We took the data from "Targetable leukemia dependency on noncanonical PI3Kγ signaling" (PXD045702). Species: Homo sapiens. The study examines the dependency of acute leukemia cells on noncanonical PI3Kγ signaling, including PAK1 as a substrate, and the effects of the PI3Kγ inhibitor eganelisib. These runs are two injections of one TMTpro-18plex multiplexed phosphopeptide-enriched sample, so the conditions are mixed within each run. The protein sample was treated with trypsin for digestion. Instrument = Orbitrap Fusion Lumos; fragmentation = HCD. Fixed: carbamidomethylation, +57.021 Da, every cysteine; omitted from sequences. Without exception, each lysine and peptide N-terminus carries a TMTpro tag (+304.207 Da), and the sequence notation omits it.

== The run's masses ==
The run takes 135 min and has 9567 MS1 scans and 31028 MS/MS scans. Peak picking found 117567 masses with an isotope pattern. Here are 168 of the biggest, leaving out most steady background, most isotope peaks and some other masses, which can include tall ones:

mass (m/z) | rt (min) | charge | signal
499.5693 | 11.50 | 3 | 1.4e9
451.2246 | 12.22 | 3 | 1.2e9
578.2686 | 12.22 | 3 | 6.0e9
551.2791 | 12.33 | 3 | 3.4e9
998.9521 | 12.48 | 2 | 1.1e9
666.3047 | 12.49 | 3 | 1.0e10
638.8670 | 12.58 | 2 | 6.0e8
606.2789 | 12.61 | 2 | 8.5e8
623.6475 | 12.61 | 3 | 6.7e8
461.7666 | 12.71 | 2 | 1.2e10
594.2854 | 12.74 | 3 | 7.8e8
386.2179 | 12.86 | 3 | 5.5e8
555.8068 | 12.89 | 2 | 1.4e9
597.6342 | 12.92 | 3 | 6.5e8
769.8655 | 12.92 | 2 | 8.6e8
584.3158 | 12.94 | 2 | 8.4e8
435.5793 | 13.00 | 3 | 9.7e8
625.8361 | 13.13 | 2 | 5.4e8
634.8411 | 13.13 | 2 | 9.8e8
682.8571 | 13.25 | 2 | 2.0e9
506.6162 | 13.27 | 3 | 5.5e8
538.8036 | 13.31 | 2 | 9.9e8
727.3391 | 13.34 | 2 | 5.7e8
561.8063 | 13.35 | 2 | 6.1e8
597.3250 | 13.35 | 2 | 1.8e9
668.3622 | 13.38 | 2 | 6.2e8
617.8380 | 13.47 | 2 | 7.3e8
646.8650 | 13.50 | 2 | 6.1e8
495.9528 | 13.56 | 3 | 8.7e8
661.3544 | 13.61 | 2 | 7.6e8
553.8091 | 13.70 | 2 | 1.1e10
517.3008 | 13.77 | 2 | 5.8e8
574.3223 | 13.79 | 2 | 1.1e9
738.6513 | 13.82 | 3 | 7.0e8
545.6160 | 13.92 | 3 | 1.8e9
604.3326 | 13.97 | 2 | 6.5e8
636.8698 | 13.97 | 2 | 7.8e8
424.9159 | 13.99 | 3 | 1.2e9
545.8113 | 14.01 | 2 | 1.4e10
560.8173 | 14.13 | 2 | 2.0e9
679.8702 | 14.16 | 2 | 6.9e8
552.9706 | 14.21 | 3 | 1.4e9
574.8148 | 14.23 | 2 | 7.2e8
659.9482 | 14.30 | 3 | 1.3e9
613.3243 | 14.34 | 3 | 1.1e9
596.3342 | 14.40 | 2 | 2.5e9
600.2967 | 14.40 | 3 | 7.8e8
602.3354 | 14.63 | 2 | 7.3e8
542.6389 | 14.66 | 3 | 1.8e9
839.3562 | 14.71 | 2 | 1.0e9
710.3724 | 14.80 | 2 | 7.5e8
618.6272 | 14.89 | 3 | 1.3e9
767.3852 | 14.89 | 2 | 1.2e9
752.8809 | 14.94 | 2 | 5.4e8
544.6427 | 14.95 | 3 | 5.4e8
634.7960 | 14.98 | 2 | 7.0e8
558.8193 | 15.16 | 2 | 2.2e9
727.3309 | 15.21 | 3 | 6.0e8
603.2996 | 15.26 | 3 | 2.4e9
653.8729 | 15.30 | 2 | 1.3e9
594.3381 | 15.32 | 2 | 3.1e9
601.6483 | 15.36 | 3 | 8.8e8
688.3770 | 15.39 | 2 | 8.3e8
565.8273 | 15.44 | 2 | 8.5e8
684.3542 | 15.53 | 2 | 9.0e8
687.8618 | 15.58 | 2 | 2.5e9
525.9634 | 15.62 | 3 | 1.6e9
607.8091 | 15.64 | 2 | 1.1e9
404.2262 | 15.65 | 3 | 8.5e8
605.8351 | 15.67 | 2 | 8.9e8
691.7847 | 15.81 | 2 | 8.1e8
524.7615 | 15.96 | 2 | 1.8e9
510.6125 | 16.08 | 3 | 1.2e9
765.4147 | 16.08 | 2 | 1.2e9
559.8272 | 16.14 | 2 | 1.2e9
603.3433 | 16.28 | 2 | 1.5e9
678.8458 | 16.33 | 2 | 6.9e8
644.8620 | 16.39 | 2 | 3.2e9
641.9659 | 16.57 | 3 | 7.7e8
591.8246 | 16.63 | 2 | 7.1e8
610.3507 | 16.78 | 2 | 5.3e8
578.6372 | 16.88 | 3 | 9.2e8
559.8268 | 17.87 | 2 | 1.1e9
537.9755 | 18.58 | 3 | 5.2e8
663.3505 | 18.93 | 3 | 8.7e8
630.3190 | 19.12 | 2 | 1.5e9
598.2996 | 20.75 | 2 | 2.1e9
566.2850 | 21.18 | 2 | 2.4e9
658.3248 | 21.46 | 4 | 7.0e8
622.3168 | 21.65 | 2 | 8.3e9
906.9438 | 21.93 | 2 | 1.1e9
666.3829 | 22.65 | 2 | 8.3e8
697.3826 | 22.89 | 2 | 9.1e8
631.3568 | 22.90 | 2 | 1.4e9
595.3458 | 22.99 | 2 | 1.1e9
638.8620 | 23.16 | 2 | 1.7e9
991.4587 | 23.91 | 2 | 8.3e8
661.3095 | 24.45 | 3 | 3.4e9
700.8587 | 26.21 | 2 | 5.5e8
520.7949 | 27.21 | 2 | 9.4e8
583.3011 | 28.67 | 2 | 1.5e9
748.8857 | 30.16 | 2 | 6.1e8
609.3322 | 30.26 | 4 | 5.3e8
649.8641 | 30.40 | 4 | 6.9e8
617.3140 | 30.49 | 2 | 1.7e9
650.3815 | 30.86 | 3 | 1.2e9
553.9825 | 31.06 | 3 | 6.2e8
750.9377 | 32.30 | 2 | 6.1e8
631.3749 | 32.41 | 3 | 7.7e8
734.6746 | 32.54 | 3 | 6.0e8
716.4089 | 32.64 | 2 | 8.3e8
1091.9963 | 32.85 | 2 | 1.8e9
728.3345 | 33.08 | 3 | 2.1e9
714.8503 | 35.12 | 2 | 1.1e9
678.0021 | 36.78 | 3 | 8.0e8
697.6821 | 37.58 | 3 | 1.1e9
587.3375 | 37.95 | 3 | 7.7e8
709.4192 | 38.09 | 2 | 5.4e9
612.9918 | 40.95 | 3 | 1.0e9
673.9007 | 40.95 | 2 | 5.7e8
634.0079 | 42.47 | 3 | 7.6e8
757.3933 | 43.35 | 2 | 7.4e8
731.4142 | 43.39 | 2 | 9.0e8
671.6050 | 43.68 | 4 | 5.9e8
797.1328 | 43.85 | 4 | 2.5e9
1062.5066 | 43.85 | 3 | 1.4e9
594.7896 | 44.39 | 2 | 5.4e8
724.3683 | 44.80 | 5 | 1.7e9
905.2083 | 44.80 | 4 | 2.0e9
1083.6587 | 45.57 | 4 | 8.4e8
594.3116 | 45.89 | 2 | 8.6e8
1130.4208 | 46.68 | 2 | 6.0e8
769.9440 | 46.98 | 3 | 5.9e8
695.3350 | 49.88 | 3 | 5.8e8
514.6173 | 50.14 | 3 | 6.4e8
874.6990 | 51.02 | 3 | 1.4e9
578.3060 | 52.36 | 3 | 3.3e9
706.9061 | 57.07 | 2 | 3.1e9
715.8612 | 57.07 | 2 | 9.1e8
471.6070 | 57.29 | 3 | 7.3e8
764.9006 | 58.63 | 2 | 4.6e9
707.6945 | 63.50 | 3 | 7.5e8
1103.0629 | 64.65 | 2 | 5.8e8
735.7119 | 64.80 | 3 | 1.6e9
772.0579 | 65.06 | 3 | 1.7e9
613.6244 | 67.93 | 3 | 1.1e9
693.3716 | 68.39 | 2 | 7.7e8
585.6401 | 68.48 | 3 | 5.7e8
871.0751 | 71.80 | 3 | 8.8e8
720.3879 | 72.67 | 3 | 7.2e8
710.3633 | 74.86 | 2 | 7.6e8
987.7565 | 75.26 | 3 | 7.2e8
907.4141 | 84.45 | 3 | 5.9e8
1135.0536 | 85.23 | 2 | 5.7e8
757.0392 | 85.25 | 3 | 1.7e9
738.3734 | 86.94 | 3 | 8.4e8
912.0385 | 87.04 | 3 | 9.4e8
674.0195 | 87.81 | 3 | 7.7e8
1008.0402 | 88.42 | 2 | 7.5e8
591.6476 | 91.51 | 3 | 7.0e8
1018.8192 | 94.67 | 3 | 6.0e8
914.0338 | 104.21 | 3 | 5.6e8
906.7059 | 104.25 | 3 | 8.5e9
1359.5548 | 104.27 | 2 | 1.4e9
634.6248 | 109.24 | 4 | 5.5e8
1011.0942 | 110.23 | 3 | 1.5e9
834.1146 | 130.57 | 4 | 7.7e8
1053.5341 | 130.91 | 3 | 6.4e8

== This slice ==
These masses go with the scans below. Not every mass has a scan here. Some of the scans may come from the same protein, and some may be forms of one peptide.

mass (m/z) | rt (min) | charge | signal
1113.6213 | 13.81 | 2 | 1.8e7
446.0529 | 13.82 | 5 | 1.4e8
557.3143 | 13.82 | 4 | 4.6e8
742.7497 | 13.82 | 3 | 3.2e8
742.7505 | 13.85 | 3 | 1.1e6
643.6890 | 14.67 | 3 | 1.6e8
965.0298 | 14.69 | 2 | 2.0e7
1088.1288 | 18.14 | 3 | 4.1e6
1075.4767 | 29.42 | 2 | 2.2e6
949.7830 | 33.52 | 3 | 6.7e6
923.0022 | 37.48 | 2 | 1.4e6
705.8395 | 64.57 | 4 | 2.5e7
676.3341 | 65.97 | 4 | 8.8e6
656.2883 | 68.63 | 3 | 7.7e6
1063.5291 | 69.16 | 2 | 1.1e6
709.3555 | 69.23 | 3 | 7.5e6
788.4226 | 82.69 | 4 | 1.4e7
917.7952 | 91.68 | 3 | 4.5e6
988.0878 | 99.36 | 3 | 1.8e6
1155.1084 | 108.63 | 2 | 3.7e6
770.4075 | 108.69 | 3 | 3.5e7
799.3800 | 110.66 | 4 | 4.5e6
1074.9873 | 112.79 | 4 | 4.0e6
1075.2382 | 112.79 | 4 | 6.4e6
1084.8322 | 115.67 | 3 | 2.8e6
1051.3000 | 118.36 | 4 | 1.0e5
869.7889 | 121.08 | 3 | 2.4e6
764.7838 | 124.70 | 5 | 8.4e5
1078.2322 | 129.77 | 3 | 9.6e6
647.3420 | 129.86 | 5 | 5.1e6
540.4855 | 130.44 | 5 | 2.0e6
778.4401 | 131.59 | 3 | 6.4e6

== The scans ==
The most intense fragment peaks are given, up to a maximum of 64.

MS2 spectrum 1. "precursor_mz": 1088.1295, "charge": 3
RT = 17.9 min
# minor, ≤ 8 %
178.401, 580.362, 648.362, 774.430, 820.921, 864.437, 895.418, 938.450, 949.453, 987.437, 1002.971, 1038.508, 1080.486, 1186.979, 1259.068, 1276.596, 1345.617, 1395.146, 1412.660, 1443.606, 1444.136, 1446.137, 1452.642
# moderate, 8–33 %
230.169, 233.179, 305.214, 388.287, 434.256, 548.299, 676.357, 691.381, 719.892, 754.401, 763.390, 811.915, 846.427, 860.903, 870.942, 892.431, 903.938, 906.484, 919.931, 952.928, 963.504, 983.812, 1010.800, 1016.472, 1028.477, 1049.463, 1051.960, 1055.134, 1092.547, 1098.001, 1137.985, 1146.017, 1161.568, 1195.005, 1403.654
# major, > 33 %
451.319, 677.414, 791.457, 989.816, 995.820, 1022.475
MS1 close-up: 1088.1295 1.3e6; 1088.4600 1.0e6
Fragment ions: none made
Proposed peptides: no reliable match

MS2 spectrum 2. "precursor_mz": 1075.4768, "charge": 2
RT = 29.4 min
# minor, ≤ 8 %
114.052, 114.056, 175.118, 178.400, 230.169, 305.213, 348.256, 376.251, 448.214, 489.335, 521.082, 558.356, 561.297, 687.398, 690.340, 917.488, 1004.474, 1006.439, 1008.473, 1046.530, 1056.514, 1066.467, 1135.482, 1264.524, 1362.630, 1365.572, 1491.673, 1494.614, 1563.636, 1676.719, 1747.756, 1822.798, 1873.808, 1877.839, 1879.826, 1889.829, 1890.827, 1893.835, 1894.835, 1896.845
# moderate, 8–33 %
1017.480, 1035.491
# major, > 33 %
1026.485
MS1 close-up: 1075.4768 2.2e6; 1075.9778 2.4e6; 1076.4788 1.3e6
Fragment ions: y1 at 175.12, intact tag at 305.21, a1 at 348.26, b1 at 376.25, y4 at 448.21, b2 at 489.34, b3-H3PO4 at 558.36, y5 at 561.30, b4-H3PO4 at 687.40, y6 at 690.34, b6-H3PO4 at 917.49, y9 at 1006.44, prec-H3PO4²⁺ at 1026.49, b7-H3PO4 at 1046.53, prec-H2O²⁺ at 1066.47, y10 at 1135.48, y11 at 1264.52, b10-H3PO4 at 1362.63, y12 at 1365.57, b11-H3PO4 at 1491.67, y13 at 1494.61, y14-H3PO4 at 1563.64, y15-H3PO4 at 1676.72, b15-H3PO4 at 1877.84
Proposed peptides:
#1 AIS(ph)ETEENSDELSGER (very high)
Protein: E3 ubiquitin-protein ligase Mdm2 (MDM2, Q00987)

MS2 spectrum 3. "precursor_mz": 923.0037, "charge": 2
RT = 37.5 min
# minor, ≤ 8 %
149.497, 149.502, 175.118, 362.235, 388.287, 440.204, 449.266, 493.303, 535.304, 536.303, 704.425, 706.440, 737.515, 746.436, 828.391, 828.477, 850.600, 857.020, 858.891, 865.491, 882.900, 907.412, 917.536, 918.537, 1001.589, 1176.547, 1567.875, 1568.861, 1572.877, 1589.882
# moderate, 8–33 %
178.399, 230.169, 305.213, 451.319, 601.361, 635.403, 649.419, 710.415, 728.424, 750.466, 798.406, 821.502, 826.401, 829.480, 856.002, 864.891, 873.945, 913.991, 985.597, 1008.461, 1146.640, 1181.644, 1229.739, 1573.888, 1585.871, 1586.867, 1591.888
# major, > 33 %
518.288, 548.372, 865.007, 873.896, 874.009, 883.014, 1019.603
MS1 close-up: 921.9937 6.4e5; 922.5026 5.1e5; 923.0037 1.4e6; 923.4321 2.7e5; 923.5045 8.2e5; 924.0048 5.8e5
Fragment ions: intact tag at 305.21, b1 at 362.24, b2 at 449.27, y1 at 451.32, b3-H3PO4 at 518.29, y2 at 548.37, y3 at 649.42, b5-H3PO4 at 728.42, y4 at 750.47, a5 at 798.41, y5 at 821.50, b5 at 826.40, prec-H3PO4²⁺ at 874.01, prec-H2O²⁺ at 913.99, y7-H2O at 1001.59, y7 at 1019.60, y9 at 1229.74
Proposed peptides:
#1 GSS(ph)PLPTATTPK (very high)
Protein: Protein misato homolog 1 (MSTO1, Q9BUK6)

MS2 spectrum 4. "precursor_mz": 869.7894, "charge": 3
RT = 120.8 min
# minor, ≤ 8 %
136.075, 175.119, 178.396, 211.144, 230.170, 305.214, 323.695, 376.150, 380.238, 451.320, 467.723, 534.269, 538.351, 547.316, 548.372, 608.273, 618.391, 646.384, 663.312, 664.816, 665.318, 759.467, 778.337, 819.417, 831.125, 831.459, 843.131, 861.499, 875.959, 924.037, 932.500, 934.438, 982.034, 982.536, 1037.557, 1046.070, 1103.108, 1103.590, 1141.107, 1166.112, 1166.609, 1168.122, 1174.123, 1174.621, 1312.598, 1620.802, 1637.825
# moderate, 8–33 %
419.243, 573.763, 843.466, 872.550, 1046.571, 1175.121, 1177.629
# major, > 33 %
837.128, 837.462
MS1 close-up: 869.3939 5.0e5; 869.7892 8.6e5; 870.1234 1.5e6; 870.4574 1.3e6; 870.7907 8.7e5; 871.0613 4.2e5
Fragment ions: y1 at 175.12, intact tag at 305.21, y3 at 419.24, y7²⁺ at 467.72, y4 at 534.27, b2 at 547.32, y9²⁺ at 573.76, y10-H3PO4²⁺ at 608.27, a3 at 618.39, b3 at 646.38, y5 at 663.31, y11-H3PO4²⁺ at 664.82, y11-H3PO4²⁺ M+1 at 665.32, b4 at 759.47, y6 at 778.34, y14-H3PO4²⁺ at 819.42, prec-H3PO4³⁺ at 837.13, prec-H3PO4³⁺ M+1 at 837.46, b5 at 872.55, y15-H3PO4²⁺ at 875.96, b14-H3PO4²⁺ at 924.04, y16-H3PO4²⁺ at 932.50, y7 at 934.44, y17-H3PO4²⁺ at 982.03, y17-H3PO4²⁺ M+1 at 982.54, b16-H3PO4²⁺ at 1046.07, b16-H3PO4²⁺ M+1 at 1046.57, y14-H3PO4 at 1637.83
Proposed peptides:
#1 NQVIIPLVLS(ph)PDRDEDLMR (very high)
Protein: Mediator of RNA polymerase II transcription subunit 8 (MED8, Q96G25)

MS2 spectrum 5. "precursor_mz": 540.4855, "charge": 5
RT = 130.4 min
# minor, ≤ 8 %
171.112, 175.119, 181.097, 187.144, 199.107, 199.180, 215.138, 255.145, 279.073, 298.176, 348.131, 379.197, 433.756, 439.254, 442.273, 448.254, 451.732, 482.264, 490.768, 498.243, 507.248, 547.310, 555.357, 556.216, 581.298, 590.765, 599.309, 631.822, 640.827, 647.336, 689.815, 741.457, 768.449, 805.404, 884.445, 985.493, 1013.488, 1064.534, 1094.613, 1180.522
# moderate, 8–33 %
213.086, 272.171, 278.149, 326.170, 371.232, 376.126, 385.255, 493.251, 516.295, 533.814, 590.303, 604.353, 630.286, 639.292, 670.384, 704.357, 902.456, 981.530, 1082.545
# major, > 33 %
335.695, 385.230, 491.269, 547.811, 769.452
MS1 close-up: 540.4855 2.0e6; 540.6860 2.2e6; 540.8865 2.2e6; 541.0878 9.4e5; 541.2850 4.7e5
Fragment ions: int TP-CO at 171.11, y1 at 175.12, int TP-H2O at 181.10, int IT-CO at 187.14, int TP at 199.11, int PD at 213.09, int IT at 215.14, y2-NH3 at 255.15, y2 at 272.17, int PT(ph) at 279.07, int PDI at 326.17, b3²⁺ at 335.70, int PPT(ph) at 376.13, b4²⁺ at 385.23, y3 at 385.26, b5²⁺ at 433.76, int PDII at 439.25, b1 at 442.27, y8²⁺ at 451.73, b6-H2O²⁺ at 482.26, b6²⁺ at 491.27, y9-H3PO4²⁺ at 493.25, y4 at 516.30, b7²⁺ at 547.81, b2 at 555.36, y11-H3PO4²⁺ at 590.30, y10²⁺ at 590.77, b8²⁺ at 604.35, y11-H2O²⁺ at 630.29, y11²⁺ at 639.29, y12-H3PO4²⁺ at 640.83, y5 at 647.34, b3 at 670.38, y12²⁺ at 689.82, y6 at 704.36, a4 at 741.46, b4 at 769.45, y7 at 805.40, y8-H2O at 884.45, y8 at 902.46, b6 at 981.53, y9-H3PO4 at 985.49, y10-H3PO4 at 1082.55, b7 at 1094.61, y10 at 1180.52
Proposed peptides:
#1 HLDVPDIIITPPT(ph)PTGMMLPR (very high)
Protein: Uncharacterized protein C16orf74 (C16orf74, Q96GX8)

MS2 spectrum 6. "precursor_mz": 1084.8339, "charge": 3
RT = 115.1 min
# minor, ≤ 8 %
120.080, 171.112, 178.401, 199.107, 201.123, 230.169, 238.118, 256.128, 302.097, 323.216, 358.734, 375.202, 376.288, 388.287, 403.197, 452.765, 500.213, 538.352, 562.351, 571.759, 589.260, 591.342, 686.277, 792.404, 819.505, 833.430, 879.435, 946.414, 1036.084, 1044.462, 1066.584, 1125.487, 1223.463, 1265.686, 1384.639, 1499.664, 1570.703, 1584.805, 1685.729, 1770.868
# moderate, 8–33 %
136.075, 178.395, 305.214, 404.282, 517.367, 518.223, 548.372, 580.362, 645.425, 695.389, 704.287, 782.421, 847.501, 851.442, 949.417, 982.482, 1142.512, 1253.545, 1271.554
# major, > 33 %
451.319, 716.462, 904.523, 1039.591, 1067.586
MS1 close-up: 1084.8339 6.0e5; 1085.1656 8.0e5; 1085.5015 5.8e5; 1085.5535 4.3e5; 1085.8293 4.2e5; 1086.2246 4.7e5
Fragment ions: F immonium at 120.08, Y immonium at 136.08, int PT-CO at 171.11, int PT at 199.11, int PTG-H2O at 238.12, int PTG at 256.13, int DAD at 302.10, intact tag at 305.21, a1 at 376.29, int PTGF at 403.20, b1 at 404.28, y1 at 451.32, b2 at 517.37, int PTGFD at 518.22, y2-H2O at 562.35, y7-H3PO4²⁺ at 571.76, y2 at 580.36, int PTGFDA at 589.26, b3 at 645.43, y3 at 695.39, b4 at 716.46, y4 at 782.42, a5 at 819.51, b5 at 847.50, y5-H3PO4 at 851.44, b6 at 904.52, y5 at 949.42, y6-H3PO4 at 982.48, a7 at 1039.59, y16-H3PO4²⁺ at 1044.46, b7 at 1067.59, y7-H3PO4 at 1142.51, y7-NH3 at 1223.46, b9 at 1265.69, y8-H3PO4 at 1271.55, y9-H3PO4 at 1384.64, y10-H3PO4 at 1499.66, y11-H3PO4 at 1570.70, b12 at 1584.81, y12-H3PO4 at 1685.73, b14 at 1770.87
Proposed peptides:
#1 VLQAMGYPTGFDADIECMS(ph)SDEK (very high)
Protein: Spermatid perinuclear RNA-binding protein (STRBP, Q96SI9)

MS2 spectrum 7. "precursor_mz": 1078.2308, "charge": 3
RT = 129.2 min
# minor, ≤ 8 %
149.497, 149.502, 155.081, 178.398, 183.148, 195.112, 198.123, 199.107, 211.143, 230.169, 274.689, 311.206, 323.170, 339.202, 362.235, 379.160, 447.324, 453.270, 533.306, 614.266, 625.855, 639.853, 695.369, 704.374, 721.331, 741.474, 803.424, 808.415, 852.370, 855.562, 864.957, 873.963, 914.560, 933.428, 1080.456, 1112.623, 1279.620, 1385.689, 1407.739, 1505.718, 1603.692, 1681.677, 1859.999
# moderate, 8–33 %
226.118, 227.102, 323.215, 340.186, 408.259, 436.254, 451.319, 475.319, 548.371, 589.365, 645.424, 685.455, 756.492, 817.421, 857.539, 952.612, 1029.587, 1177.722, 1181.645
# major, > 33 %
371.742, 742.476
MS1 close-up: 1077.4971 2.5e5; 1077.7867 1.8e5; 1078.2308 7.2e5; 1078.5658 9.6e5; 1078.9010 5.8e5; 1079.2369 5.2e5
Fragment ions: int PG at 155.08, int IP-CO at 183.15, int PP at 195.11, int PE-CO at 199.11, int IP at 211.14, int PGA at 226.12, int PE at 227.10, y2²⁺ at 274.69, int PGAP at 323.17, y3²⁺ at 323.22, int LPGA at 339.20, int PEL at 340.19, b1 at 362.24, y4²⁺ at 371.74, int PGAPL at 436.25, a2 at 447.32, y1 at 451.32, int PELL at 453.27, b2 at 475.32, int PGAPLP at 533.31, y2 at 548.37, y9²⁺ at 589.37, y3 at 645.42, b4 at 685.46, y4 at 742.48, b5 at 756.49, y5 at 855.56, b6 at 857.54, b7 at 914.56, y6 at 952.61, b8 at 1029.59, b9-H3PO4 at 1112.62, y9 at 1177.72, b10-H3PO4 at 1279.62, b12-H3PO4 at 1505.72, b12 at 1603.69
Proposed peptides:
#1 GIPLATGDT(ph)S(ph)PEPELLPGAPLPPPK (very high)
Protein: Eukaryotic translation initiation factor 3 subunit G (EIF3G, O75821)

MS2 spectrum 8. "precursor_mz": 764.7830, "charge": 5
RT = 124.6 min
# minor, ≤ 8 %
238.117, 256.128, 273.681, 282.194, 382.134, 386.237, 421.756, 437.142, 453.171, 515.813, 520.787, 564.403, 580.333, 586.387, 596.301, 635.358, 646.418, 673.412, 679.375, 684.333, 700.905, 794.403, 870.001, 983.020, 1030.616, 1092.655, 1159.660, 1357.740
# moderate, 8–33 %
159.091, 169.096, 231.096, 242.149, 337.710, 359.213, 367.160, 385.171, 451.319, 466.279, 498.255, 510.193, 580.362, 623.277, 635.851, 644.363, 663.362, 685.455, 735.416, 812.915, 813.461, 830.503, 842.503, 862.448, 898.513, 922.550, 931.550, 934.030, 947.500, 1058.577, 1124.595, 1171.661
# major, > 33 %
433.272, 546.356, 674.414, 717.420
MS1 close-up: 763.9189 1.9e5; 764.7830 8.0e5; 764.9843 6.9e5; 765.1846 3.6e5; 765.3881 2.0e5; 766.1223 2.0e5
Fragment ions: W immonium at 159.09, int PA at 169.10, int PAS-H2O at 238.12, int LQ at 242.15, int PAS at 256.13, y3²⁺ at 359.21, int PASE at 385.17, b1 at 433.27, y1 at 451.32, y5²⁺ at 466.28, int PASEL at 498.26, y6²⁺ at 515.81, b2 at 546.36, y7²⁺ at 580.33, y2 at 580.36, y8-H2O²⁺ at 635.36, y8-NH3²⁺ at 635.85, y8²⁺ at 644.36, a3 at 646.42, b3 at 674.41, int PASELW at 684.33, y9²⁺ at 700.91, y3 at 717.42, y10-H3PO4²⁺ at 735.42, y11²⁺ at 812.92, y12-H3PO4²⁺ at 813.46, y4 at 830.50, b5 at 842.50, y12²⁺ at 862.45, y13-H3PO4²⁺ at 870.00, y14-H3PO4²⁺ at 898.51, y5 at 931.55, y15-H3PO4²⁺ at 934.03, y14²⁺ at 947.50, y15²⁺ at 983.02, y6 at 1030.62, b7 at 1058.58, y7 at 1159.66, b8 at 1171.66, b9 at 1357.74
Proposed peptides:
#1 QLQPASELWSS(ph)DGAAGLVGS(ph)LQEVTIHEK picked at isotope +1 (low)
#2 QLQPASELWS(ph)SDGAAGLVGS(ph)LQEVTIHEK picked at isotope +1 (very low)
Same sequence; the site is what is uncertain.
Protein: Anaphase-promoting complex subunit 1 (ANAPC1, Q9H1A4)

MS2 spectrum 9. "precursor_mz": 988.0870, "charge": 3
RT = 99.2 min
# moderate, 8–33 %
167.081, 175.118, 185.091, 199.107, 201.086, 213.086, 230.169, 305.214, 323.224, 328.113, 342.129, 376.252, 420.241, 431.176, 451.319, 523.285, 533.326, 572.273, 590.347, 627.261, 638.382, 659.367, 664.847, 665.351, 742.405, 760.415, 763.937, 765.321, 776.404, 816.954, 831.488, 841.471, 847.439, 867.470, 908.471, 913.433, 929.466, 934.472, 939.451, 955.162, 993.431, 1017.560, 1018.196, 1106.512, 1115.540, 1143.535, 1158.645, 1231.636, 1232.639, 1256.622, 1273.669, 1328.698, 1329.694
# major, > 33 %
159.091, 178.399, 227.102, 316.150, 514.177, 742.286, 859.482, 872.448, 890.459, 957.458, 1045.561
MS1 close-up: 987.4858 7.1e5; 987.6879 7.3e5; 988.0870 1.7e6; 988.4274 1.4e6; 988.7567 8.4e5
Fragment ions: W immonium at 159.09, y2-H2O at 201.09, intact tag at 305.21, y3 at 316.15, int PDD at 328.11, int DPE at 342.13, b1 at 420.24, y4 at 431.18, int PDDGE at 514.18, b2 at 533.33, b3 at 590.35, int PDDGEI at 627.26, b4-H3PO4 at 659.37, b5-H3PO4 at 760.42, b6-H3PO4 at 859.48, a6 at 929.47, b6-H2O at 939.45, b6 at 957.46, b7-H3PO4 at 1045.56, a7 at 1115.54, b7 at 1143.54, b8-H3PO4 at 1158.65, b8 at 1256.62, b9-H3PO4 at 1273.67
Proposed peptides:
#1 DLGS(ph)TVWLDETGSCPDDGEIDPEA (high)
#2 DLGST(ph)VWLDETGSCPDDGEIDPEA (very low)
Same sequence; the site is what is uncertain.
Protein: Uncharacterized protein C16orf74 (C16orf74, Q96GX8)

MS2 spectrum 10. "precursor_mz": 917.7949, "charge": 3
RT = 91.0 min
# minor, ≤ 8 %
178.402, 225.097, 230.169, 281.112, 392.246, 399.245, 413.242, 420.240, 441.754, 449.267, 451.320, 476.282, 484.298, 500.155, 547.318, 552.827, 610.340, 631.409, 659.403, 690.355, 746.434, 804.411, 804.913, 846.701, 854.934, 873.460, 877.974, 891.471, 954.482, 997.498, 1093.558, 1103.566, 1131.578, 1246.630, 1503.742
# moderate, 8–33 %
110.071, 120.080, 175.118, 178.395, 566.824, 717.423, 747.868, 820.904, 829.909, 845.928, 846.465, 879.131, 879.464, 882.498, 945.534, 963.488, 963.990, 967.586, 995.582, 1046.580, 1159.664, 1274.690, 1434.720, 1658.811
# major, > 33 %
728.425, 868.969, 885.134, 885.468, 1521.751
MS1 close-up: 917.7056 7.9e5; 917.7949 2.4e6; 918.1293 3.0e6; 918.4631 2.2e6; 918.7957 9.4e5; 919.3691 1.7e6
Fragment ions: H immonium at 110.07, y1 at 175.12, int HS at 225.10, b1 at 392.25, b2 at 449.27, y4 at 476.28, int HSCD at 500.16, y5 at 547.32, b9-H3PO4²⁺ at 566.82, b10-H3PO4²⁺ at 610.34, a4 at 631.41, b4 at 659.40, b11-H3PO4²⁺ at 690.36, y7 at 717.42, b5-H3PO4 at 728.43, b12-H3PO4²⁺ at 747.87, b13-H3PO4²⁺ at 804.41, b13-H3PO4²⁺ M+1 at 804.91, y15-H2O²⁺ at 820.90, y15²⁺ at 829.91, y8 at 846.47, b14-H3PO4²⁺ at 854.93, b7-H3PO4 at 882.50, prec-H3PO4³⁺ at 885.13, prec-H3PO4³⁺ M+1 at 885.47, y9 at 945.53, y18-H2O²⁺ at 954.48, y18²⁺ at 963.49, y18²⁺ M+1 at 963.99, b8-H3PO4 at 995.58, b17-H3PO4²⁺ at 997.50, y10 at 1046.58, b8 at 1093.56, y22-H3PO4²⁺ at 1131.58, y11 at 1159.66, y12 at 1274.69, y13 at 1434.72, y14-H2O at 1503.74, y14 at 1521.75, y15 at 1658.81
Proposed peptides:
#1 SGPIS(ph)PGIHSCDLTVEGLATVTR (very high)
Protein: tRNA-specific adenosine deaminase 1 (ADAT1, Q9BUB4)

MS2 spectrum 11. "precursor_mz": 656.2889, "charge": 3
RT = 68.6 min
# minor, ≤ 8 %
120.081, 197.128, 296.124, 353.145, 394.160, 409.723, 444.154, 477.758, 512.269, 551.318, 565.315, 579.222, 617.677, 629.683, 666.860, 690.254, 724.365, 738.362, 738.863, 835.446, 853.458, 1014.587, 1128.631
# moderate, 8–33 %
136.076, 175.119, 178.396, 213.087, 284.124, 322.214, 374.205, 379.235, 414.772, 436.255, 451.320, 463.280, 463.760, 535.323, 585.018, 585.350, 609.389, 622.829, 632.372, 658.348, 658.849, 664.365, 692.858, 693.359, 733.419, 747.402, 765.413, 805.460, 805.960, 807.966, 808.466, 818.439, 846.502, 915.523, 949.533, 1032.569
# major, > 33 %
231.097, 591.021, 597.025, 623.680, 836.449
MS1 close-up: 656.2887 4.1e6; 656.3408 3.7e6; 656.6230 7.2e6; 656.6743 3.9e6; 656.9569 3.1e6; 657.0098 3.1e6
Fragment ions: Y immonium at 136.08, y2-H2O at 213.09, y2 at 231.10, int PDA at 284.12, y3 at 394.16, b1 at 436.26, int PDAC at 444.15, b2 at 535.32, b3 at 664.37, b4-H2O at 747.40, b4 at 765.41, b5-H2O at 818.44, b5 at 836.45, b6 at 949.53, b7-H3PO4 at 1032.57
Proposed peptides:
#1 MVETALT(ph)PDACYPD (very high)
Protein: Immunoglobulin J chain (JCHAIN, P01591)

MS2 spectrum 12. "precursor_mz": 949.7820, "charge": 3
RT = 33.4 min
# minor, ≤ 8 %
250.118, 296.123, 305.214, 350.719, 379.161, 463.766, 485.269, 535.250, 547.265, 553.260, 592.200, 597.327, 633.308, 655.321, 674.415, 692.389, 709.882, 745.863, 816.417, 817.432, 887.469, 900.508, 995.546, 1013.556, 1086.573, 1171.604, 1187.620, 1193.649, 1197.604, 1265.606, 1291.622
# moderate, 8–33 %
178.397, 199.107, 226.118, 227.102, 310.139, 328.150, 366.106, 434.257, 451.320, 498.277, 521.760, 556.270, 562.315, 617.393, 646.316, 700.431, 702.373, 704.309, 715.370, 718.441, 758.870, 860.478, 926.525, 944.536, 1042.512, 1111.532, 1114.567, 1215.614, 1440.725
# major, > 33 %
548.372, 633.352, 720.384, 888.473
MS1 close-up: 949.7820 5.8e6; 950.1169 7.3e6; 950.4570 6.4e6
Fragment ions: int TP at 199.11, int PQ at 226.12, int PE at 227.10, intact tag at 305.21, int PET-H2O at 310.14, int PET at 328.15, int PTS(ph) at 366.11, b1 at 434.26, y1 at 451.32, y6²⁺ at 521.76, y2 at 548.37, int PETPQ at 553.26, y7-H3PO4²⁺ at 556.27, b3 at 562.32, int PTS(ph)PE at 592.20, y3-H3PO4 at 617.39, b4 at 633.35, y9-H3PO4²⁺ at 655.32, a5 at 692.39, b5-H2O at 702.37, y9²⁺ at 704.31, y3 at 715.37, y4-H3PO4 at 718.44, b5 at 720.38, y4 at 816.42, b6 at 817.43, a7 at 860.48, b7 at 888.47, y6-H3PO4 at 944.54, y6 at 1042.51, a9 at 1086.57, y7-H3PO4 at 1111.53, b9 at 1114.57, a10 at 1187.62, b10-H2O at 1197.60, b10 at 1215.61, b12 at 1440.73
Proposed peptides:
#1 EGAASPAPETPQPTS(ph)PETS(ph)PK (very high)
Protein: Coiled-coil domain-containing protein 9 (CCDC9, Q9Y3X0)

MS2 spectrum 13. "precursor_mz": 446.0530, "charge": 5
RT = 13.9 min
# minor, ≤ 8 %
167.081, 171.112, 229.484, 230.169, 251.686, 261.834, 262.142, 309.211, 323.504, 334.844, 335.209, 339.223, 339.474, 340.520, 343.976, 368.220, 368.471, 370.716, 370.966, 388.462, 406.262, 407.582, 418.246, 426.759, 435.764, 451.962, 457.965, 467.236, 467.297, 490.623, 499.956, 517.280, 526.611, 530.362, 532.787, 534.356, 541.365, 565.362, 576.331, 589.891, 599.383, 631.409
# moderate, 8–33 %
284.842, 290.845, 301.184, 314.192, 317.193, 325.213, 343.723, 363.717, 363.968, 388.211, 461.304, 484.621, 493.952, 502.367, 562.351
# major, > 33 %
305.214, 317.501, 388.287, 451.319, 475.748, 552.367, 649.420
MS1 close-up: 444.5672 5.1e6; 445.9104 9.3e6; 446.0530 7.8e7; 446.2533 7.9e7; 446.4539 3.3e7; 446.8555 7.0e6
Fragment ions: b3³⁺ at 262.14, intact tag at 305.21, b2²⁺ at 309.21, y3²⁺ at 325.21, b3-H3PO4²⁺ at 343.72, y1 at 451.32, b5-H3PO4²⁺ at 475.75, b7³⁺ at 526.61, y2-H2O at 534.36, y4²⁺ at 541.37, y2 at 552.37, y5²⁺ at 589.89, y3-H2O at 631.41, y3 at 649.42
Proposed peptides:
#1 RRS(ph)PS(ph)PKPTK (very high)
Protein: Isoform 2 of RNA-binding protein with serine-rich domain 1 (RNPS1, Q15287-2) (or a close relative)

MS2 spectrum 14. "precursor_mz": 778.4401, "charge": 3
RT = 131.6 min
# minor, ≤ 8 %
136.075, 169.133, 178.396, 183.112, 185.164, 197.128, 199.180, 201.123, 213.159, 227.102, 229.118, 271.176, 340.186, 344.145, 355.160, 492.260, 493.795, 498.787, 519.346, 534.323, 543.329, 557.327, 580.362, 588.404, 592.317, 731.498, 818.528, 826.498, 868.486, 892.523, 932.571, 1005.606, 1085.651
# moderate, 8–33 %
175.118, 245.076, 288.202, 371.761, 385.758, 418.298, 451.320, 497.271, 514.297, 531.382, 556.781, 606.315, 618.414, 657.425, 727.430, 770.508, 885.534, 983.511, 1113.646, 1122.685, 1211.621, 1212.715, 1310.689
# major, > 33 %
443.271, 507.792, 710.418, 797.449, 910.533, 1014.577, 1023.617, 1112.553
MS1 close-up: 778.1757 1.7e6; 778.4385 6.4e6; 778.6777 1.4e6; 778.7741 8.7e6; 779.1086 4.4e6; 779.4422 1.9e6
Fragment ions: int PV-CO at 169.13, y1 at 175.12, int LS-H2O at 183.11, int VL-CO at 185.16, int PV at 197.13, int LS at 201.12, int VL at 213.16, int PE at 227.10, int LD at 229.12, int DE at 245.08, y2-NH3 at 271.18, y2 at 288.20, int PEL at 340.19, int DEV at 344.15, b1 at 418.30, y4-NH3 at 497.27, y4 at 514.30, b2 at 531.38, b3 at 588.40, b4-H3PO4 at 657.43, y6 at 710.42, b5-H3PO4 at 770.51, y7 at 797.45, b5 at 868.49, b6-H3PO4 at 885.53, y8-H2O at 892.52, y8 at 910.53, b6 at 983.51, y9-H2O at 1005.61, b7-H3PO4 at 1014.58, y9 at 1023.62, b7 at 1112.55, b8-H3PO4 at 1113.65, y10 at 1122.69, b8 at 1211.62, b9-H3PO4 at 1212.72, b9 at 1310.69
Proposed peptides:
#1 LLGS(ph)LDEVVLLSPVPELR (very high)
Protein: Anaphase-promoting complex subunit 1 (ANAPC1, Q9H1A4)

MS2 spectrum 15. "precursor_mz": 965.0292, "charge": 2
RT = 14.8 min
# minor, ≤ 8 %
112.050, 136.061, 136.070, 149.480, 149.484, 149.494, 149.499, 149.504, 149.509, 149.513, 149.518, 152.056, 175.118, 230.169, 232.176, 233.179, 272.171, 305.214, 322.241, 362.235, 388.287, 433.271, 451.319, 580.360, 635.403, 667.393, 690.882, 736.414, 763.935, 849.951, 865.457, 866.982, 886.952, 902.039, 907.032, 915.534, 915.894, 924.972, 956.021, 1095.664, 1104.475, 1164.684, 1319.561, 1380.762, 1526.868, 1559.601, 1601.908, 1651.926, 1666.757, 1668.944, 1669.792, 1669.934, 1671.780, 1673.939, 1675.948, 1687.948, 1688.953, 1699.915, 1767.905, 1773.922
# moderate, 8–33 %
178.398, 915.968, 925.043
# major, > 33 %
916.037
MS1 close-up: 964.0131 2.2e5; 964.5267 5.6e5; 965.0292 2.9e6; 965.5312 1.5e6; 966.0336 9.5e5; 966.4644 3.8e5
Fragment ions: intact tag at 305.21, b1 at 362.24, b2 at 433.27, y1 at 451.32, y2 at 580.36, y3 at 667.39, b8-H3PO4²⁺ at 690.88, y4-H3PO4 at 736.41, y5-H3PO4 at 865.46, prec-H3PO4²⁺ at 916.04, prec-H2O²⁺ at 956.02, b5 at 1095.66, b6-H3PO4 at 1164.68, b8-H3PO4 at 1380.76
Proposed peptides:
#1 GATKES(ph)SEK (very high)
Protein: Isoform 2 of RNA-binding protein with serine-rich domain 1 (RNPS1, Q15287-2) (or a close relative)

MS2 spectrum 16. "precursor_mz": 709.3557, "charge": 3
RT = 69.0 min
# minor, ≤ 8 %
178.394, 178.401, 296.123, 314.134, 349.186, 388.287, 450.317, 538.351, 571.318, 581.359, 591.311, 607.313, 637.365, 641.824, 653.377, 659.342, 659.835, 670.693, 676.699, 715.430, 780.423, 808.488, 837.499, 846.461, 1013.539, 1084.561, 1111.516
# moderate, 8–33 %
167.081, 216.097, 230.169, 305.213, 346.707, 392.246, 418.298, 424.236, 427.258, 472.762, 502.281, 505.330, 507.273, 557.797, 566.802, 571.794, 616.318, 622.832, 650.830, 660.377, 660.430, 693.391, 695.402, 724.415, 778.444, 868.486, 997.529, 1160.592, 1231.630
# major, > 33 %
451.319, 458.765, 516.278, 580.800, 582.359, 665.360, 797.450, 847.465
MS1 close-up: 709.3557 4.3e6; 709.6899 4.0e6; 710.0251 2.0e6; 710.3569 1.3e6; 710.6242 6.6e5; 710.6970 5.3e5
Fragment ions: int SQ at 216.10, int PSE-H2O at 296.12, intact tag at 305.21, int PSE at 314.13, b1 at 392.25, y1 at 451.32, b2 at 505.33, y2 at 582.36, y8²⁺ at 591.31, a3 at 637.37, b3 at 665.36, prec-H3PO4³⁺ at 676.70, y3-NH3 at 693.39, b4 at 778.44, y4-NH3 at 780.42, y4 at 797.45, b5-H3PO4 at 847.47, y5 at 868.49, y6 at 997.53, y7 at 1084.56, b7-H2O at 1111.52, b8-H3PO4 at 1160.59, b9-H3PO4 at 1231.63
Proposed peptides:
#1 SLCLS(ph)PSEASQMK (very high)
Protein: Anaphase-promoting complex subunit 1 (ANAPC1, Q9H1A4)

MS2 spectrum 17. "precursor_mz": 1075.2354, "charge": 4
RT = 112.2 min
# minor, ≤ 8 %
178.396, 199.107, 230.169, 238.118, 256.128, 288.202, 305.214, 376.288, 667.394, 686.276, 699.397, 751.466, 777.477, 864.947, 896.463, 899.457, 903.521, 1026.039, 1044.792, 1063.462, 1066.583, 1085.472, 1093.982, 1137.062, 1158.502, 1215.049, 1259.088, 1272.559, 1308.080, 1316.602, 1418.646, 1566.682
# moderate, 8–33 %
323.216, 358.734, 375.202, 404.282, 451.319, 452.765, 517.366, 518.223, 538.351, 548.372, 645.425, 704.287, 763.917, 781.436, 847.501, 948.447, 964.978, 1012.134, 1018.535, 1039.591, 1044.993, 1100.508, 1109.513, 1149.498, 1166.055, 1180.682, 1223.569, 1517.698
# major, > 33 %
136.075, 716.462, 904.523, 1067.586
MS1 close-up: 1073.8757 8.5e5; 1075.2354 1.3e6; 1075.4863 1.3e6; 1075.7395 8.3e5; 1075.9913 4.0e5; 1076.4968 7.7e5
Fragment ions: Y immonium at 136.08, int PT at 199.11, int PTG-H2O at 238.12, int PTG at 256.13, intact tag at 305.21, a1 at 376.29, b1 at 404.28, y1 at 451.32, b2 at 517.37, int PTGFD at 518.22, y2 at 538.35, b3 at 645.43, y3 at 667.39, y7-H3PO4²⁺ at 699.40, b4 at 716.46, y8-H3PO4²⁺ at 763.92, y4 at 781.44, b5 at 847.50, y10-H3PO4²⁺ at 864.95, y5 at 896.46, b6 at 904.52, y11-H3PO4²⁺ at 948.45, a7 at 1039.59, y6 at 1063.46, b7 at 1067.59, y13-H3PO4²⁺ at 1093.98, y14-H3PO4²⁺ at 1158.50, y15-H3PO4²⁺ at 1215.05, y16-H3PO4²⁺ at 1272.56, y17-H3PO4²⁺ at 1308.08, y22-H3PO4²⁺ at 1566.68
Proposed peptides:
#1 VLQAMGYPTGFDADIECMS(ph)SDEKS(ph)DNESK picked at isotope +1 (high)
#2 VLQAMGYPTGFDADIECMSS(ph)DEKS(ph)DNESK picked at isotope +1 (very low)
Same sequence; the site is what is uncertain.
Protein: Spermatid perinuclear RNA-binding protein (STRBP, Q96SI9)

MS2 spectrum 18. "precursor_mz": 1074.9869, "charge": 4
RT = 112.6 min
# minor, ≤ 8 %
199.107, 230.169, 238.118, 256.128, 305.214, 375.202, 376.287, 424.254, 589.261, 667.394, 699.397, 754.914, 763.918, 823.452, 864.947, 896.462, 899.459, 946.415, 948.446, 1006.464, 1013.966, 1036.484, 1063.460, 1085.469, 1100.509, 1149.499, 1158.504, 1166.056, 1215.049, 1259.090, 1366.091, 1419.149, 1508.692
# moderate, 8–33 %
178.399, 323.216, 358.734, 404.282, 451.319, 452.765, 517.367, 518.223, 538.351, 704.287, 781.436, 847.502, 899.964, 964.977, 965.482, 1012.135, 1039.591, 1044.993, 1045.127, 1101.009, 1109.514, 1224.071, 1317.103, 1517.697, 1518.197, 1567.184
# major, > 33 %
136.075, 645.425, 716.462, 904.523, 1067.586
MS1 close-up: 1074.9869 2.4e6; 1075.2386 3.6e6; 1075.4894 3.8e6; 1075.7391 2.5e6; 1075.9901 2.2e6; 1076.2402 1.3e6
Against scan 6, this peptide measures about 1044.44 Da heavier. Shared peaks include scan 6's b1, b2, b3, b4, b5, b6, b7 and y1.
Fragment ions: Y immonium at 136.08, int PT at 199.11, int PTG-H2O at 238.12, int PTG at 256.13, intact tag at 305.21, a1 at 376.29, b1 at 404.28, y1 at 451.32, b2 at 517.37, int PTGFD at 518.22, y2 at 538.35, int PTGFDA at 589.26, b3 at 645.43, y3 at 667.39, y7-H3PO4²⁺ at 699.40, b4 at 716.46, y8-H3PO4²⁺ at 763.92, y4 at 781.44, b5 at 847.50, y10-H3PO4²⁺ at 864.95, y5 at 896.46, b6 at 904.52, y11-H3PO4²⁺ at 948.45, y6-H3PO4 at 965.48, y12-H3PO4²⁺ at 1013.97, a7 at 1039.59, y6 at 1063.46, b7 at 1067.59, y14-H3PO4²⁺ at 1158.50, y15-H3PO4²⁺ at 1215.05
Proposed peptides:
#1 VLQAMGYPTGFDADIECMS(ph)SDEKS(ph)DNESK (high)
#2 VLQAMGYPTGFDADIECMSS(ph)DEKS(ph)DNESK (very low)
Same sequence; the site is what is uncertain.
Protein: Spermatid perinuclear RNA-binding protein (STRBP, Q96SI9)

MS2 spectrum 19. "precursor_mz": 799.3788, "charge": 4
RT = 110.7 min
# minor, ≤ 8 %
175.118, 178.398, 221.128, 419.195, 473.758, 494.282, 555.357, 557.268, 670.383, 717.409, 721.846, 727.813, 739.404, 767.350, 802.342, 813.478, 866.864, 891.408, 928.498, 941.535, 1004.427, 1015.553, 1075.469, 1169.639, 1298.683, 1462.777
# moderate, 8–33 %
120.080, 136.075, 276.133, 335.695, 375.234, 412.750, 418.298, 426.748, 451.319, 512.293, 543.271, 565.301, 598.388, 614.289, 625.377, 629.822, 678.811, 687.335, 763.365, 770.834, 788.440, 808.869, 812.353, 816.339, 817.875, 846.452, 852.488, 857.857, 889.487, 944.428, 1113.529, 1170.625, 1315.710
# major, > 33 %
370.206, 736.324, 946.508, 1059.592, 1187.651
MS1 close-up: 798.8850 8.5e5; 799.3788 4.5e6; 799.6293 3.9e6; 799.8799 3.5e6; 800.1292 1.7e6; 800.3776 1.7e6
Fragment ions: F immonium at 120.08, Y immonium at 136.08, y1 at 175.12, int FQ at 276.13, b3²⁺ at 335.70, b4-H3PO4²⁺ at 370.21, y3 at 375.23, b1 at 418.30, b4²⁺ at 419.20, b5-H3PO4²⁺ at 426.75, y8²⁺ at 473.76, y4-H2O at 494.28, y4 at 512.29, b2 at 555.36, b6²⁺ at 557.27, b7-H3PO4²⁺ at 565.30, b7²⁺ at 614.29, y5 at 625.38, b8-H3PO4²⁺ at 629.82, b3 at 670.38, b8²⁺ at 678.81, b9-H3PO4²⁺ at 687.34, b9-NH3²⁺ at 727.81, b9²⁺ at 736.32, b4-H3PO4 at 739.40, b10-H3PO4²⁺ at 767.35, y6 at 788.44, b10²⁺ at 816.34, b11-H3PO4²⁺ at 817.88, b5-H3PO4 at 852.49, b11-H2O²⁺ at 857.86, b11²⁺ at 866.86, y7 at 889.49, b12-H3PO4²⁺ at 891.41, y8-H2O at 928.50, y8 at 946.51, b13²⁺ at 1004.43, b6-H3PO4 at 1015.55, y9 at 1059.59, b6 at 1113.53, y10-H2O at 1169.64, y10-NH3 at 1170.63, y10 at 1187.65, y11-NH3 at 1298.68, y11 at 1315.71, y12 at 1462.78
Proposed peptides:
#1 LHDS(ph)LYNEDCTFQQLGTYIHSIR (very high)
Protein: Anaphase-promoting complex subunit 1 (ANAPC1, Q9H1A4)

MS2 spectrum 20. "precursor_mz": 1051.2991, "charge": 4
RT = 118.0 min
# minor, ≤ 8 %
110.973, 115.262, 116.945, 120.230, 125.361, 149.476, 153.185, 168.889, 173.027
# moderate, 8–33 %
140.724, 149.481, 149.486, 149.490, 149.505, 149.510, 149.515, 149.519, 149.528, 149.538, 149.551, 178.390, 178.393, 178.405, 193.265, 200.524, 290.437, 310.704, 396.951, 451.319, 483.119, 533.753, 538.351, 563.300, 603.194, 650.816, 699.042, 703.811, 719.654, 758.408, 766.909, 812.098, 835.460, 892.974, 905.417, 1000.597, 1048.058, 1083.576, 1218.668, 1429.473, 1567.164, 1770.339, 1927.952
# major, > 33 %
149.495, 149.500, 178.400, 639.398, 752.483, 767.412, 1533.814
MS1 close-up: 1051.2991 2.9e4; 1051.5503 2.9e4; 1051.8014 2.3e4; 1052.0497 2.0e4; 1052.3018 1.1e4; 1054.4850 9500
Fragment ions: y1 at 451.32, y2 at 538.35, y3 at 639.40, y4 at 752.48, b8-H2O²⁺ at 758.41, b8²⁺ at 767.41, b11²⁺ at 892.97, y6 at 1000.60, b14²⁺ at 1048.06, b15²⁺ at 1083.58, y8 at 1218.67, b8 at 1533.81
Proposed peptides:
#1 KFGNSEFDPPGPNVATTTVSDDVSMTFITSK (high)
Protein: Eukaryotic translation initiation factor 3 subunit G (EIF3G, O75821)

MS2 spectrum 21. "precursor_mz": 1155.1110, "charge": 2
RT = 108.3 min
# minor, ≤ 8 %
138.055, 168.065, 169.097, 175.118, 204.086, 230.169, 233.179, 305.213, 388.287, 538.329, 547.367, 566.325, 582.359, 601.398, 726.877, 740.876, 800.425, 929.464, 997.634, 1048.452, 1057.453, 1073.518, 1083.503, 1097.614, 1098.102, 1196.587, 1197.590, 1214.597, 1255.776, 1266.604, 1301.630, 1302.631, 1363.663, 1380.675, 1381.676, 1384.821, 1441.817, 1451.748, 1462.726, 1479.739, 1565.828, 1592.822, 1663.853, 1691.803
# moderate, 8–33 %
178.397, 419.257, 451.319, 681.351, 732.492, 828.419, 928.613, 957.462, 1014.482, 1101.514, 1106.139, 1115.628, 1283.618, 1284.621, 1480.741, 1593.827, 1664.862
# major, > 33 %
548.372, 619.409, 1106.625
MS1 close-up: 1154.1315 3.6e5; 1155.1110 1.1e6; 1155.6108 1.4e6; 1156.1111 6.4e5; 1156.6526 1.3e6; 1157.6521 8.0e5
Fragment ions: int AP at 169.10, intact tag at 305.21, b1 at 419.26, y1 at 451.32, a2 at 538.33, y2 at 548.37, b2 at 566.33, y3-H2O at 601.40, y3 at 619.41, b3 at 681.35, y4 at 732.49, a4 at 800.43, b4 at 828.42, y6 at 928.61, a5 at 929.46, b5 at 957.46, y7-H3PO4 at 997.63, b6 at 1014.48, a7 at 1073.52, b7-H2O at 1083.50, b7 at 1101.51, b8-H2O at 1196.59, b8-H2O M+1 at 1197.59, b8 at 1214.60, b9-H3PO4 at 1283.62, b9-H3PO4 M+1 at 1284.62, b10-H3PO4 at 1380.68, b10-H3PO4 M+1 at 1381.68, b11-H3PO4 at 1479.74, b11-H3PO4 M+1 at 1480.74, b12-H3PO4 at 1592.82, b13-H3PO4 at 1663.85
Proposed peptides:
#1 NFDFEGSLS(ph)PVIAPK (very high)
Protein: Anaphase-promoting complex subunit 1 (ANAPC1, Q9H1A4)

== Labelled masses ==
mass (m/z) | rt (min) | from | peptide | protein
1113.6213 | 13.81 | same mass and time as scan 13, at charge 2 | RRS(ph)PS(ph)PKPTK | RNPS1 (or a close relative)
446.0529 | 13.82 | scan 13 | RRS(ph)PS(ph)PKPTK | RNPS1 (or a close relative)
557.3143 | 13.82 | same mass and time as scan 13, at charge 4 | RRS(ph)PS(ph)PKPTK | RNPS1 (or a close relative)
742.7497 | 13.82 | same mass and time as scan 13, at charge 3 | RRS(ph)PS(ph)PKPTK | RNPS1 (or a close relative)
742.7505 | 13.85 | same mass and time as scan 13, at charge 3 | RRS(ph)PS(ph)PKPTK | RNPS1 (or a close relative)
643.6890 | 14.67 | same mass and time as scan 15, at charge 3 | GATKES(ph)SEK | RNPS1 (or a close relative)
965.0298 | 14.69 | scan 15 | GATKES(ph)SEK | RNPS1 (or a close relative)
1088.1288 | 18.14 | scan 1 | unknown | -
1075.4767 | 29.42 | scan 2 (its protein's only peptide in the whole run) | AIS(ph)ETEENSDELSGER | MDM2 (rests on one peptide)
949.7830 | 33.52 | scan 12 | EGAASPAPETPQPTS(ph)PETS(ph)PK | CCDC9
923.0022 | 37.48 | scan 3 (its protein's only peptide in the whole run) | GSS(ph)PLPTATTPK | MSTO1 (rests on one peptide)
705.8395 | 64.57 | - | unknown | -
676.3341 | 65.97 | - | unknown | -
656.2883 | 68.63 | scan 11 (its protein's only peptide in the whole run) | MVETALT(ph)PDACYPD | JCHAIN (rests on one peptide)
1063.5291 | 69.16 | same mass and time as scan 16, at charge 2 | SLCLS(ph)PSEASQMK | ANAPC1
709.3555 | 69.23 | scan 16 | SLCLS(ph)PSEASQMK | ANAPC1
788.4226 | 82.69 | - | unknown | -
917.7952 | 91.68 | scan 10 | SGPIS(ph)PGIHSCDLTVEGLATVTR | ADAT1
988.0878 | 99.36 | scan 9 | DLGS(ph)TVWLDETGSCPDDGEIDPEA (site uncertain) | C16orf74
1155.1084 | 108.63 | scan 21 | NFDFEGSLS(ph)PVIAPK | ANAPC1
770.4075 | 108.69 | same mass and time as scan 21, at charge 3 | NFDFEGSLS(ph)PVIAPK | ANAPC1
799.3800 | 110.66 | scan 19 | LHDS(ph)LYNEDCTFQQLGTYIHSIR | ANAPC1
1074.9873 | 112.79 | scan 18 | VLQAMGYPTGFDADIECMS(ph)SDEKS(ph)DNESK (site uncertain) | STRBP
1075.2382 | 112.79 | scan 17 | VLQAMGYPTGFDADIECMS(ph)SDEKS(ph)DNESK picked at isotope +1 (site uncertain) | STRBP
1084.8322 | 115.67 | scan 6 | VLQAMGYPTGFDADIECMS(ph)SDEK | STRBP
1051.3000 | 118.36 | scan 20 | KFGNSEFDPPGPNVATTTVSDDVSMTFITSK | EIF3G
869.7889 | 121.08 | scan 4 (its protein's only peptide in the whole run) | NQVIIPLVLS(ph)PDRDEDLMR | MED8 (rests on one peptide)
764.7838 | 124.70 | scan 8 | QLQPASELWSS(ph)DGAAGLVGS(ph)LQEVTIHEK picked at isotope +1 (site uncertain) | ANAPC1
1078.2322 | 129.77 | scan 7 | GIPLATGDT(ph)S(ph)PEPELLPGAPLPPPK | EIF3G
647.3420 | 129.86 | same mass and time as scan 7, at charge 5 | GIPLATGDT(ph)S(ph)PEPELLPGAPLPPPK | EIF3G
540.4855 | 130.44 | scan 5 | HLDVPDIIITPPT(ph)PTGMMLPR | C16orf74
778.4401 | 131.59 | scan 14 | LLGS(ph)LDEVVLLSPVPELR | ANAPC1

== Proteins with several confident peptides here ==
- Scans 5 and 9: 2 peptides of Uncharacterized protein C16orf74 (C16orf74, Q96GX8). These scans cover residues 32-76 of its 76 residues.
- Scans 6, 17 and 18: 2 peptides of Spermatid perinuclear RNA-binding protein (STRBP, Q96SI9). These scans cover residues 447-475 of its 672 residues.
- Scans 7 and 20: 2 peptides of Eukaryotic translation initiation factor 3 subunit G (EIF3G, O75821). These scans cover residues 33-57 and 104-134 of its 320 residues.
- Scans 8, 14, 16, 19 and 21: 5 peptides of Anaphase-promoting complex subunit 1 (ANAPC1, Q9H1A4). These scans cover residues 41-69, 544-561, 566-588, 680-694 and 727-739 of its 1944 residues.
- Scans 13 and 15: 2 peptides of Isoform 2 of RNA-binding protein with serine-rich domain 1 (RNPS1, Q15287-2). These scans cover residues 24-32 and 130-139 of its 282 residues. Each could also come from a close relative.